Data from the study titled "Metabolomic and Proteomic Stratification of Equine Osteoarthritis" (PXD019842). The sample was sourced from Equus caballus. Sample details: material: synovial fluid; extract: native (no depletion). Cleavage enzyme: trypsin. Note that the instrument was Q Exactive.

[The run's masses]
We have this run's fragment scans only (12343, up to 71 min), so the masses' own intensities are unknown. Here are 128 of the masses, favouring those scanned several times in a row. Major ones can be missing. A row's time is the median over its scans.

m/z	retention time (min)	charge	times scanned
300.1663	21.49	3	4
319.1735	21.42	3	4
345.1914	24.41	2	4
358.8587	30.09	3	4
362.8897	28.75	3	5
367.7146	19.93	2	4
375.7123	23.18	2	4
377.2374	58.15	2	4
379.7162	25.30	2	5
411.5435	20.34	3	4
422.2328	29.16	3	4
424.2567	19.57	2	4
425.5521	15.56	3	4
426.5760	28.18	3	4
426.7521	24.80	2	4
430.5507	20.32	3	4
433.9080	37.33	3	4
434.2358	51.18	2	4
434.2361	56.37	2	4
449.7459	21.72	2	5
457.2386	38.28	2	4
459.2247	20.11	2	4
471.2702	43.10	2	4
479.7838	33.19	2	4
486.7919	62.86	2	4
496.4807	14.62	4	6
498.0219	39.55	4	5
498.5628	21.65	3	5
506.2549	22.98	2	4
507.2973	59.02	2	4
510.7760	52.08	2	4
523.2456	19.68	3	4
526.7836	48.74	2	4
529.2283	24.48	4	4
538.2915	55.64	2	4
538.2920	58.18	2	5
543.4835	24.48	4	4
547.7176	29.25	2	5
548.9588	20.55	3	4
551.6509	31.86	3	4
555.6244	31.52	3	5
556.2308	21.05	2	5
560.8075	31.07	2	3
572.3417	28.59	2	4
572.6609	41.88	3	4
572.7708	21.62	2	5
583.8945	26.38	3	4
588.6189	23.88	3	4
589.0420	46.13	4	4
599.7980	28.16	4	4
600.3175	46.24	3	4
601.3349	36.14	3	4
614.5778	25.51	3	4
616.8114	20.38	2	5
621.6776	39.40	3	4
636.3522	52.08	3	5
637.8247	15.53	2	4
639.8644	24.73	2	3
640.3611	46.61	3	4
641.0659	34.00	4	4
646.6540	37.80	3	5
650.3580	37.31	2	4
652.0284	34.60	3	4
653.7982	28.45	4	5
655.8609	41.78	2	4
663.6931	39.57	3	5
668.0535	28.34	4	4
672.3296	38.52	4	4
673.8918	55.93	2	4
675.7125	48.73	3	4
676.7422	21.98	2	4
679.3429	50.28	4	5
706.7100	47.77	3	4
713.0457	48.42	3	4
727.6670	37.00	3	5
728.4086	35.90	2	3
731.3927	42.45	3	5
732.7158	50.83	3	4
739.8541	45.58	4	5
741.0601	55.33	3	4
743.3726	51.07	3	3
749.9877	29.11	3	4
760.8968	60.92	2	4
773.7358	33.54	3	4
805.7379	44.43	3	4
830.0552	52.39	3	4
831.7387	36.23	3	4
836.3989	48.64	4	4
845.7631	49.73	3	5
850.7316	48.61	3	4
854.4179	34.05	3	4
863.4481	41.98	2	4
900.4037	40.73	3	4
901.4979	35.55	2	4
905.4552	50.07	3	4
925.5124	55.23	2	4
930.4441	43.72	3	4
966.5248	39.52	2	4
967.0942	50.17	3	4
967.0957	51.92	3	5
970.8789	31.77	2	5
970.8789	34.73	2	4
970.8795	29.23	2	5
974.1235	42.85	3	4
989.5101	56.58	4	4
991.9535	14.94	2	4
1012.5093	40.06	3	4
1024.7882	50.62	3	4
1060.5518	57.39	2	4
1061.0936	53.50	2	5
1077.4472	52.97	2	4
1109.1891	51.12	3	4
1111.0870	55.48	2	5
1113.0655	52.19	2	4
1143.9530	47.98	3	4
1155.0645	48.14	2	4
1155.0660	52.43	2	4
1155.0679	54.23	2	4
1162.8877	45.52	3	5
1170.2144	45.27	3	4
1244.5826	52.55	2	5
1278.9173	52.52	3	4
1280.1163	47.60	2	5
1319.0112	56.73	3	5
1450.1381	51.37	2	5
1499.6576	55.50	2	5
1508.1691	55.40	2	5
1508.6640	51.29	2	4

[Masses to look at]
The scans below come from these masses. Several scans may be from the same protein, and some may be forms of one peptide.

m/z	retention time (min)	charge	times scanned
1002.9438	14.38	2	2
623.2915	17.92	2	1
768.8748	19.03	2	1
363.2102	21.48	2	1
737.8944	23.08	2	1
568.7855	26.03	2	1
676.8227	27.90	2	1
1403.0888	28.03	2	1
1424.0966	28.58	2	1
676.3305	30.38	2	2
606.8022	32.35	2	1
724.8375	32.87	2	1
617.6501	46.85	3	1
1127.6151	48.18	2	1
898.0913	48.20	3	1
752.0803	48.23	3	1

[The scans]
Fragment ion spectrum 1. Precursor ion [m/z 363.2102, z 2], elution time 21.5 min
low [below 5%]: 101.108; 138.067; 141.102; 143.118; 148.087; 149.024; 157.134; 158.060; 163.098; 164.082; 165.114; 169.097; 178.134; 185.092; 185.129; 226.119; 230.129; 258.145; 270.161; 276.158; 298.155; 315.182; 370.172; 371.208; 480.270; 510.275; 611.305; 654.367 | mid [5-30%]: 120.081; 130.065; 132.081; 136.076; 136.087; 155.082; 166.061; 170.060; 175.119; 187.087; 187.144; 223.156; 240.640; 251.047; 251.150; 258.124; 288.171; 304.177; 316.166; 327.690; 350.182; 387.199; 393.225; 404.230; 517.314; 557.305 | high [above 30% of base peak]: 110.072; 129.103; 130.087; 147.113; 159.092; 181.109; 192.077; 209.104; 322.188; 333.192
What each peak is: 209.104 (b(2)), 110.072 (imm H), 322.188 (b(3)), 333.192 (y(3)), 181.109 (a(2)), 327.690 (y(6)++), 404.230 (y(4)), 223.156 (int(HL-CO)), 517.314 (y(5)), 251.150 (int(HL)), 175.119 (y(1)), 304.177 (b(3)-H2O), 387.199 (y(4)-NH3), 393.225 (b(4)), 316.166 (y(3)-NH3), 185.129 (int(LA)), 157.134 (int(LA-CO)), 315.182 (y(3)-H2O), 654.367 (y(6))
What it could be:
  AHLAGTR (high)

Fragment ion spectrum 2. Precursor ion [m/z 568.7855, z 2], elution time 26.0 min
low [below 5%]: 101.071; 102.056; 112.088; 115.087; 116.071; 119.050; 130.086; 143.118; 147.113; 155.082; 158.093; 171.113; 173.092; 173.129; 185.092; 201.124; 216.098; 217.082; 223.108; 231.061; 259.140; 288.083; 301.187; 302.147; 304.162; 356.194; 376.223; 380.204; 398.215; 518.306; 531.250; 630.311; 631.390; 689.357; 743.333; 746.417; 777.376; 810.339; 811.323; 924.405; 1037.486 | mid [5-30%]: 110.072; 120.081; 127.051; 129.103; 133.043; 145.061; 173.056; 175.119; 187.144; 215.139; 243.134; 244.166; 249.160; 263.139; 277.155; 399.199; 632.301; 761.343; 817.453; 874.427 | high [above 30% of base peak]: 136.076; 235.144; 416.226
What each peak is: 416.226 (y(4)), 136.076 (imm Y), 235.144 (a(2)), 263.139 (b(2)), 874.427 (y(8)), 761.343 (y(7)), 215.139 (int(LE-CO)), 249.160 (int(YL-CO)), 632.301 (y(6)), 175.119 (y(1)), 145.061 (int(SG)), 399.199 (y(4)-NH3), 127.051 (int(SG-H2O)), 243.134 (int(LE)), 277.155 (int(YL)), 743.333 (y(7)-H2O), 398.215 (y(4)-H2O), 102.056 (imm E), 217.082 (int(TD)), 158.093 (y(1)-NH3), 112.088 (imm R-NH3), 531.250 (y(5)), 1037.486 (y(9)), 302.147 (y(3)-NH3), 376.223 (b(3)), 185.092 (int(PS))
What it could be:
  VYLETDPSGR (very high)

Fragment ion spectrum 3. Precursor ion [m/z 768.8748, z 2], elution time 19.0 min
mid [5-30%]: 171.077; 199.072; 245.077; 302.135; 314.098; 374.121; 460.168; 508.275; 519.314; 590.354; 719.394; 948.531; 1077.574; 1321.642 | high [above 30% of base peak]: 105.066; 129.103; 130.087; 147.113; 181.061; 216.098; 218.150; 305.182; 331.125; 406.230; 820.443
What each peak is: 129.103 (y(1)-H2O), 216.098 (b(2)), 147.113 (y(1)), 305.182 (y(3)), 130.087 (y(1)-NH3), 218.150 (y(2)), 406.230 (y(4)), 331.125 (b(3)), 820.443 (y(8)), 590.354 (y(6)), 1321.642 (y(12)), 948.531 (y(9)), 199.072 (b(2)-NH3), 460.168 (b(4)), 1077.574 (y(10)), 314.098 (b(3)-NH3), 302.135 (int(TEA)), 374.121 (int(DEE)), 245.077 (int(DE)), 719.394 (y(7)), 519.314 (y(5))
What it could be:
  SQDEEKTEALTSAK (very high)

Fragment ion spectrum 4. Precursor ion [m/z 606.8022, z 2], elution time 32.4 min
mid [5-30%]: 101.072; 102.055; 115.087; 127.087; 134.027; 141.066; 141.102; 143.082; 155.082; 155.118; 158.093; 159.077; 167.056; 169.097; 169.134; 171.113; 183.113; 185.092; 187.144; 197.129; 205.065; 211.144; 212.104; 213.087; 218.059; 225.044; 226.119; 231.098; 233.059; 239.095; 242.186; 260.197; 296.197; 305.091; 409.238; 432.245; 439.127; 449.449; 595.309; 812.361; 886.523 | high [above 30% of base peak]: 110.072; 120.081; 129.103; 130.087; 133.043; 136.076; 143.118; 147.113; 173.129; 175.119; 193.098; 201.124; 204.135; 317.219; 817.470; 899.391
What each peak is: 173.129 (a(2)), 129.103 (y(1)-H2O), 201.124 (b(2)), 136.076 (imm Y), 899.391 (y(7)), 147.113 (y(1)), 130.087 (y(1)-NH3), 133.043 (imm C(cam)), 305.091 (int(SGC(cam))), 812.361 (y(6)), 242.186 (y(2)-H2O), 183.113 (b(2)-H2O), 432.245 (y(3)), 260.197 (y(2)), 595.309 (y(4)), 296.197 (b(3)-H2O)
What it could be:
  LSISGC(cam)YD(cam)LK (moderate)

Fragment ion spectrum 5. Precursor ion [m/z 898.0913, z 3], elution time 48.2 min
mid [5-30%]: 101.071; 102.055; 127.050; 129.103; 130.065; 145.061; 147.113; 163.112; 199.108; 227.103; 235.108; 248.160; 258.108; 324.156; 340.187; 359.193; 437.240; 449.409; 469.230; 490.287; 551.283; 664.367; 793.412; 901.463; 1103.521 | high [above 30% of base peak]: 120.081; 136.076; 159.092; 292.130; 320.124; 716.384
What each peak is: no ion series assigned
What it could be: unidentified

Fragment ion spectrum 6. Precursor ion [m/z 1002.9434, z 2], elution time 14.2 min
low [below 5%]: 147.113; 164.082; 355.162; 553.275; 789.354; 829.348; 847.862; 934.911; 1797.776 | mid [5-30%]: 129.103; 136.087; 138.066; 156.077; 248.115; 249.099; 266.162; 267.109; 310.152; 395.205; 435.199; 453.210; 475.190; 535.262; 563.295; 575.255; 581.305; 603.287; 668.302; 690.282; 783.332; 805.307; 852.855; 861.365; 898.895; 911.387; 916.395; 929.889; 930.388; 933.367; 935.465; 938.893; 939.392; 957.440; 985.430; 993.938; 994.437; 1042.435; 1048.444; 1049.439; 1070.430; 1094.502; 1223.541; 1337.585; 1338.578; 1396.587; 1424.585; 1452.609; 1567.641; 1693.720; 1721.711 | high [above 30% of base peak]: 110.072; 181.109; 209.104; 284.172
What each peak is: 110.072 (imm H), 209.104 (b(2)), 181.109 (a(2)), 284.172 (y(2)), 581.305 (y(5)), 129.103 (y(1)-H2O), 994.437 (parent-NH3++), 266.162 (y(2)-H2O), 935.465 (y(8)), 930.388 (b(16)++ M+1), 310.152 (b(3)), 1223.541 (y(10)), 1338.578 (y(11) M+1), 993.938 (parent-H2O++), 668.302 (b(6)), 1070.430 (b(9)), 1452.609 (y(12)), 929.889 (b(16)++), 1567.641 (y(13)), 1337.585 (y(11)), 535.262 (b(5)-H2O), 1424.585 (b(12)), 933.367 (b(8)), 435.199 (int(PAEH)), 1042.435 (a(9)), 249.099 (int(EH-H2O)), 395.205 (y(3)-H2O), 267.109 (int(EH)), 852.855 (b(15)-NH3++), 861.365 (b(15)++), 1721.711 (b(15)), 898.895 (y(15)++), 563.295 (y(5)-H2O), 1396.587 (a(12)), 1693.720 (a(15)), 553.275 (b(5)), 147.113 (y(1)), 355.162 (int(PQE))
What it could be:
  HATKDDNEHPQEPAEHK and a sodium ion in place of a proton (+21.982 Da), position not fixed by the fragments (high)

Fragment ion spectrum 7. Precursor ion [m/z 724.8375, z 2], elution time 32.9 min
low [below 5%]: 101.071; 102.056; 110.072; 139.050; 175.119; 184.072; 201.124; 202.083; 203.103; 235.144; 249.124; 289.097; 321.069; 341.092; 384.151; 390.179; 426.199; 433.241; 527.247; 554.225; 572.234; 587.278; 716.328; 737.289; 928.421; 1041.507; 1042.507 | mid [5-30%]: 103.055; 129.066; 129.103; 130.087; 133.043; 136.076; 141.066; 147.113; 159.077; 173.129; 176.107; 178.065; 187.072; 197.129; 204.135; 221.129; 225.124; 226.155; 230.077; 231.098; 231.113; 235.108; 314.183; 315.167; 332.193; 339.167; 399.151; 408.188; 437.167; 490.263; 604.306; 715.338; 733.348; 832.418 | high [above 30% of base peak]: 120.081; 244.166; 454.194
What each peak is: 454.194 (b(4)), 129.103 (y(1)-H2O), 197.129 (a(2)), 339.167 (b(3)), 136.076 (imm Y), 147.113 (y(1)), 733.348 (y(7)), 204.135 (y(2)), 832.418 (y(8)), 315.167 (y(3)-NH3), 604.306 (y(6)), 225.124 (b(2)), 130.087 (y(1)-NH3), 490.263 (y(5)), 332.193 (y(3)), 715.338 (y(7)-H2O), 437.167 (b(4)-NH3), 314.183 (y(3)-H2O), 433.241 (y(4)), 426.199 (a(4)), 716.328 (b(6)), 102.056 (imm E), 101.071 (imm Q), 587.278 (y(6)-NH3)
What it could be:
  (pyro)-QINDYVENGTQGK (very high)

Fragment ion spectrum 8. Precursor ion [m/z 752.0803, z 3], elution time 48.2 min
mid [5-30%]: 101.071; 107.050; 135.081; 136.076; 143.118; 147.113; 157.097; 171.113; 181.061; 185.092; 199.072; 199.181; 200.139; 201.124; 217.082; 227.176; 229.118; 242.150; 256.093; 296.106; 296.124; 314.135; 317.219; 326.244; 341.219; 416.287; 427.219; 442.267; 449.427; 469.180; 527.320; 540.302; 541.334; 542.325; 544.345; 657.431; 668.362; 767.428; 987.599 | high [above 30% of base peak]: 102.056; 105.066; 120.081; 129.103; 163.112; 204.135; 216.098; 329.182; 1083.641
What each peak is: 216.098 (b(2)), 329.182 (b(3)), 102.056 (imm E), 204.135 (y(2)), 1083.641 (y(10)), 129.103 (y(1)-H2O), 442.267 (b(4)), 314.135 (int(SEP)), 227.176 (int(LI)), 296.124 (int(SEP-H2O)), 317.219 (y(3)), 199.072 (b(2)-NH3), 217.082 (int(SE)), 416.287 (y(4)), 427.219 (int(PSEL)), 147.113 (y(1)), 185.092 (int(PS)), 101.071 (imm Q), 657.431 (y(6)), 527.320 (y(5)-NH3), 541.334 (b(5)), 544.345 (y(5)), 542.325 (y(10)++), 171.113 (int(LG)), 242.150 (int(QL)), 229.118 (int(VE)), 668.362 (int(PSELLQ)), 201.124 (int(VE-CO)), 199.181 (int(LI-CO)), 157.097 (int(PS-CO)), 540.302 (int(PSELL)), 143.118 (int(LG-CO)), 326.244 (int(LIV)), 341.219 (int(LQV))
What it could be:
  SQLIVVEEGSEPSELLQVLGK (very high)

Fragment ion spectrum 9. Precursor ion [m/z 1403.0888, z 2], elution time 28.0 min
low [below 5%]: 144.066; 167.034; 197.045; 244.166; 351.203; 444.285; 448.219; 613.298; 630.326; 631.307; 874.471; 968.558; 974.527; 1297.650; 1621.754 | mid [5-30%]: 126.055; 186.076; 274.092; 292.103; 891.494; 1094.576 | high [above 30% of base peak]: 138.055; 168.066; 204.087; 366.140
What each peak is: 138.055 (HexNAc fragment), 168.066 (HexNAc-2H2O), 204.087 (HexNAc), 366.140 (HexHexNAc), 274.092 (NeuAc-H2O), 186.076 (HexNAc-H2O), 1094.576 (Y1), 891.494 (Y0), 292.103 (NeuAc), 631.307 (b(6)-NH3), 144.066 (HexNAc fragment), 244.166 (y(2)), 1297.650 (Y2), 630.326 (b(6)-H2O), 448.219 (b(4)), 1621.754 (Y4), 444.285 (y(4))
What it could be:
  YAN(HexNAc4Hex5NeuAc1)VSLPK (high)

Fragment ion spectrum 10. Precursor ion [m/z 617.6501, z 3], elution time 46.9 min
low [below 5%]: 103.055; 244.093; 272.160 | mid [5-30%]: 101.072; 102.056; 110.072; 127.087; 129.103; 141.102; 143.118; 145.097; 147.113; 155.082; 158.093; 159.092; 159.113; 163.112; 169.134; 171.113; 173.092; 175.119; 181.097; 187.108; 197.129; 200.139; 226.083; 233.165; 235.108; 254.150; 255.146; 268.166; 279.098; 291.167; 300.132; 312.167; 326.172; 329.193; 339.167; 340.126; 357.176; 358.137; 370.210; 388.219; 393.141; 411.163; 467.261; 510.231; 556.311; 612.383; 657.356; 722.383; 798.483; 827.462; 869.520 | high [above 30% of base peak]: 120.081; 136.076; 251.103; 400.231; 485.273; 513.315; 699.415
What each peak is: 136.076 (imm Y), 251.103 (a(2)), 699.415 (y(7)), 513.315 (y(5)), 400.231 (y(4)), 329.193 (y(3)), 175.119 (y(1)), 279.098 (b(2)), 326.172 (int(PVE)), 612.383 (y(6)), 255.146 (y(2)-NH3), 102.056 (imm E), 869.520 (y(9)), 798.483 (y(8)), 393.141 (b(3)), 158.093 (y(1)-NH3), 312.167 (y(3)-NH3), 254.150 (int(TAV-H2O)), 272.160 (int(TAV))
What it could be:
  DYNPVEYTAVSVLAGPR (very high)
Probably mixed in: ENNAVYAFLGLTAPPGSK (3+, m/z 616.99): 147.113 (y(1)), 244.093 (b(2)), 291.167 (y(3)), 358.137 (b(3)), 388.219 (y(4)), 485.273 (y(5)), 556.311 (y(6)), 657.356 (y(7)), 827.462 (y(9))

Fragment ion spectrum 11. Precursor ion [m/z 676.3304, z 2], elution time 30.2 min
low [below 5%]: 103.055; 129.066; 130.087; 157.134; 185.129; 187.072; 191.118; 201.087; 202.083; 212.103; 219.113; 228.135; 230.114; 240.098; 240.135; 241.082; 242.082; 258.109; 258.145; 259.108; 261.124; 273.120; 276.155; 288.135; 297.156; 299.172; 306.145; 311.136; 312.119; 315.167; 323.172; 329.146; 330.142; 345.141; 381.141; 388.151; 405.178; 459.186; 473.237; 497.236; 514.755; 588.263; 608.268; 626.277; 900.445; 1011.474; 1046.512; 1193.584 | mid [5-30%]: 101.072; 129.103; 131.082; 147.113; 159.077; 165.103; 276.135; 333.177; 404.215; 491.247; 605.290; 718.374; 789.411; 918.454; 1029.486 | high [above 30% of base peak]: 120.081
What each peak is: 120.081 (imm F), 276.135 (int(FQ)), 918.454 (y(9)), 789.411 (y(8)), 605.290 (y(6)), 131.082 (a(2)), 333.177 (y(3)), 491.247 (y(5)), 159.077 (b(2)), 718.374 (y(7)), 404.215 (y(4)), 1029.486 (y(10)-NH3), 101.072 (imm Q), 147.113 (y(1)), 129.103 (y(1)-H2O), 258.109 (int(QE)), 306.145 (b(3)), 514.755 (y(10)-H2O++), 130.087 (y(1)-NH3), 191.118 (int(AF-CO)), 1046.512 (y(10)), 900.445 (y(9)-H2O), 405.178 (int(FQE)), 588.263 (y(6)-NH3), 329.146 (int(QEA)), 258.145 (y(2)-H2O), 202.083 (int(NS)), 240.098 (int(QE-H2O)), 230.114 (int(QE-CO)), 187.072 (int(GE)), 228.135 (int(LN)), 276.155 (y(2)), 315.167 (y(3)-H2O), 219.113 (int(AF)), 288.135 (b(3)-H2O), 330.142 (int(NSAG)), 201.087 (int(EA)), 157.134 (int(AL-CO)), 185.129 (int(AL)), 273.120 (int(NSA)), 129.066 (int(AG)), 1193.584 (y(11)), 473.237 (y(5)-H2O), 345.141 (int(SAGE)), 311.136 (int(QEA-H2O)), 299.172 (int(ALN))
What it could be:
  SAFQEALNSAGEK (very high)

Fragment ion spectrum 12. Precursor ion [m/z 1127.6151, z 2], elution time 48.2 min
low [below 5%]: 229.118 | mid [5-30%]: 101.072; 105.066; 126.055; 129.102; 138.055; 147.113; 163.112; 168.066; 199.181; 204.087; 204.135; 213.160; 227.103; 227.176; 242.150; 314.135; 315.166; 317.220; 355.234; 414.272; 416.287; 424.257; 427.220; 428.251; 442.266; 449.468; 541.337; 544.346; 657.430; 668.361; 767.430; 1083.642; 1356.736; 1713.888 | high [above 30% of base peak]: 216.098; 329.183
The same neutral mass as scan 8, at another charge and at about the same time. The peaks in common include that scan's b(5), y(1), y(2), y(3), y(4), y(5), y(6) and y(10).
What each peak is: 216.098 (b(2)), 329.183 (b(3)), 442.266 (b(4)), 204.135 (y(2)), 1083.642 (y(10)), 317.220 (y(3)), 427.220 (int(PSEL)), 541.337 (b(5)), 227.176 (int(LI)), 668.361 (int(PSELLQ)), 147.113 (y(1)), 199.181 (int(LI-CO)), 544.346 (y(5)), 129.102 (y(1)-H2O), 314.135 (int(SEP)), 242.150 (int(QL)), 101.072 (imm Q), 355.234 (int(QLI)), 414.272 (a(4)), 424.257 (b(4)-H2O), 1713.888 (y(16)), 213.160 (int(IV)), 657.430 (y(6)), 1356.736 (y(13)), 227.103 (int(EP)), 416.287 (y(4)), 229.118 (int(VE))
What it could be:
  SQLIVVEEGSEPSELLQVLGK (very high)

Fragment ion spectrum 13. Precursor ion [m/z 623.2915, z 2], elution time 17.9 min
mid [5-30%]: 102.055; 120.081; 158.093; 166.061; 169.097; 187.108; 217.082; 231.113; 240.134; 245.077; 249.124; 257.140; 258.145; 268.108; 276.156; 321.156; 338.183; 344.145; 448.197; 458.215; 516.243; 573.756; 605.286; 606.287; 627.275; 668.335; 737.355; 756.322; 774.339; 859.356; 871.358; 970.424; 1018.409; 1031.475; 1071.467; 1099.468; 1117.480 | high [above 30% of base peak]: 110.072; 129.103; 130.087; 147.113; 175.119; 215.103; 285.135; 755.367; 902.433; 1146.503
What each peak is: no ion series assigned
What it could be: no peptide assigned

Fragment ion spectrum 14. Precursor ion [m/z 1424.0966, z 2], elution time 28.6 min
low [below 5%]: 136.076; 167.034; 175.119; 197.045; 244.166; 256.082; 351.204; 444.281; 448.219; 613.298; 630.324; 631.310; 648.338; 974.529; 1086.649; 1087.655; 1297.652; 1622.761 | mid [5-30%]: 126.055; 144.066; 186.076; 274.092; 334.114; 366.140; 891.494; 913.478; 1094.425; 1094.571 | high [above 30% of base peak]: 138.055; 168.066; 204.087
What each peak is: 138.055 (HexNAc fragment), 204.087 (HexNAc), 168.066 (HexNAc-2H2O), 366.140 (HexHexNAc), 274.092 (NeuAc-H2O), 186.076 (HexNAc-H2O), 1094.571 (Y1), 891.494 (Y0), 144.066 (HexNAc fragment), 631.310 (b(6)-NH3), 244.166 (y(2)), 444.281 (y(4)), 630.324 (b(6)-H2O), 448.219 (b(4)), 136.076 (imm Y), 648.338 (b(6)), 1297.652 (Y2)
What it could be:
  YANVSLPK plus an N-glycan near 1955 Da; its composition is open, taking the precursor as the M+1 isotope peak (high)

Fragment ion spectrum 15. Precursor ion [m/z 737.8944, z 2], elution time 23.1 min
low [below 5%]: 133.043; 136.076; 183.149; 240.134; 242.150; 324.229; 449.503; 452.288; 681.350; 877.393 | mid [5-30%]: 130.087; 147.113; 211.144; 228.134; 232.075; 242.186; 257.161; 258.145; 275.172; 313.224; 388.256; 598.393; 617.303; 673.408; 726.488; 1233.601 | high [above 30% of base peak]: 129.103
What each peak is: 129.103 (y(1)-H2O), 258.145 (y(2)-NH3), 242.186 (b(2)), 257.161 (y(2)-H2O), 1233.601 (y(11)), 147.113 (y(1)), 130.087 (y(1)-NH3), 617.303 (y(5)), 275.172 (y(2)), 324.229 (b(3)-NH3), 681.350 (y(12)++)
What it could be:
  IKVSTLESNNNQK (moderate)

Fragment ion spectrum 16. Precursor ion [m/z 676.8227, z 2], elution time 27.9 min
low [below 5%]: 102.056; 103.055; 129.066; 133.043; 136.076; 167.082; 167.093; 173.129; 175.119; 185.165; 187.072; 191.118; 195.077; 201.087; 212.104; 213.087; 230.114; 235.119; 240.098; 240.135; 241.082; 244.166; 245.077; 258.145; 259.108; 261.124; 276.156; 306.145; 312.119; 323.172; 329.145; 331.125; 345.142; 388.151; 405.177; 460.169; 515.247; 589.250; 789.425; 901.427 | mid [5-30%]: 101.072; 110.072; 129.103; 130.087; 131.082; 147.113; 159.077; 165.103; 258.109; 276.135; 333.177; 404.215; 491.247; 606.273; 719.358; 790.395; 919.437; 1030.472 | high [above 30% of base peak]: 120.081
Compared with scan 11, the neutral mass is about 0.98 Da heavier. The peaks in common include that scan's b(2), b(3), y(1), y(2), y(3), y(4) and y(5). Moved by the same mass: scan 11's y(6) to 606.273, y(7) to 719.358, y(8) to 790.395, y(9) to 919.437.
What each peak is: 120.081 (imm F), 606.273 (y(6)), 129.103 (y(1)-H2O), 491.247 (y(5)), 276.135 (int(FQ)), 131.082 (a(2)), 333.177 (y(3)), 147.113 (y(1)), 159.077 (b(2)), 719.358 (y(7)), 404.215 (y(4)), 790.395 (y(8)), 919.437 (y(9)), 101.072 (imm Q), 130.087 (y(1)-NH3), 258.109 (int(QE)), 1030.472 (y(10)-NH3), 306.145 (b(3)), 515.247 (y(10)-H2O++), 102.056 (imm E), 329.145 (int(QEA)), 901.427 (y(9)-H2O), 258.145 (y(2)-H2O), 405.177 (int(FQE)), 187.072 (int(GE)), 345.142 (int(SAGE)), 240.098 (int(QE-H2O)), 230.114 (int(QE-CO)), 331.125 (int(N(deam)SAG)), 589.250 (y(6)-NH3), 201.087 (int(EA)), 129.066 (int(AG)), 276.156 (y(2))
What it could be:
  SAFQEALN(deam)SAGEK (very high)

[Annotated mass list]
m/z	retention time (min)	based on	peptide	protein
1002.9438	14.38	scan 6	HATKDDNEHPQEPAEHK with a sodium ion in place of a proton (+21.982 Da); the site is not settled	SERPINA1
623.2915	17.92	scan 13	unknown	-
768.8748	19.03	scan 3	SQDEEKTEALTSAK	GSN
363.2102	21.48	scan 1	AHLAGTR	CILP2
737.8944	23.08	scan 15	IKVSTLESNNNQK (uncertain)	-
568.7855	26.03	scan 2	VYLETDPSGR	SCIN
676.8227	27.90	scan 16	SAFQEALN(deam)SAGEK	TXN
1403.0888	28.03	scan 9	YAN(HexNAc4Hex5NeuAc1)VSLPK	SERPINA1
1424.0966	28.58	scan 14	YANVSLPK with an N-glycan of about 1955 Da, composition not settled, taking the precursor as the M+1 isotope peak	SERPINA1
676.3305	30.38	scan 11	SAFQEALNSAGEK	TXN
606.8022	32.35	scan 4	LSISGC(cam)YD(cam)LK (uncertain)	SERPINA1, if the peptide is right
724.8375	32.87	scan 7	(pyro)-QINDYVENGTQGK	a variant or close relative of SERPINA1
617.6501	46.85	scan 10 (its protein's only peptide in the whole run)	DYNPVEYTAVSVLAGPR	NUDT9 (rests on one peptide)
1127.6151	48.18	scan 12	SQLIVVEEGSEPSELLQVLGK	SCIN
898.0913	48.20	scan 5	unknown	-
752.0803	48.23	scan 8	SQLIVVEEGSEPSELLQVLGK	SCIN

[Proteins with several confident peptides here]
- Scans 2, 8 and 12: 2 peptides of Scinderin (SCIN, A0A3Q2KS36). These scans cover residues 206-226 and 676-685 of its 714 residues.
- Scans 6, 7, 9 and 14: 3 peptides of Serpin family A member 1 (SERPINA1, F7CYP1) or of its close relatives. Scan 4 may belong here too.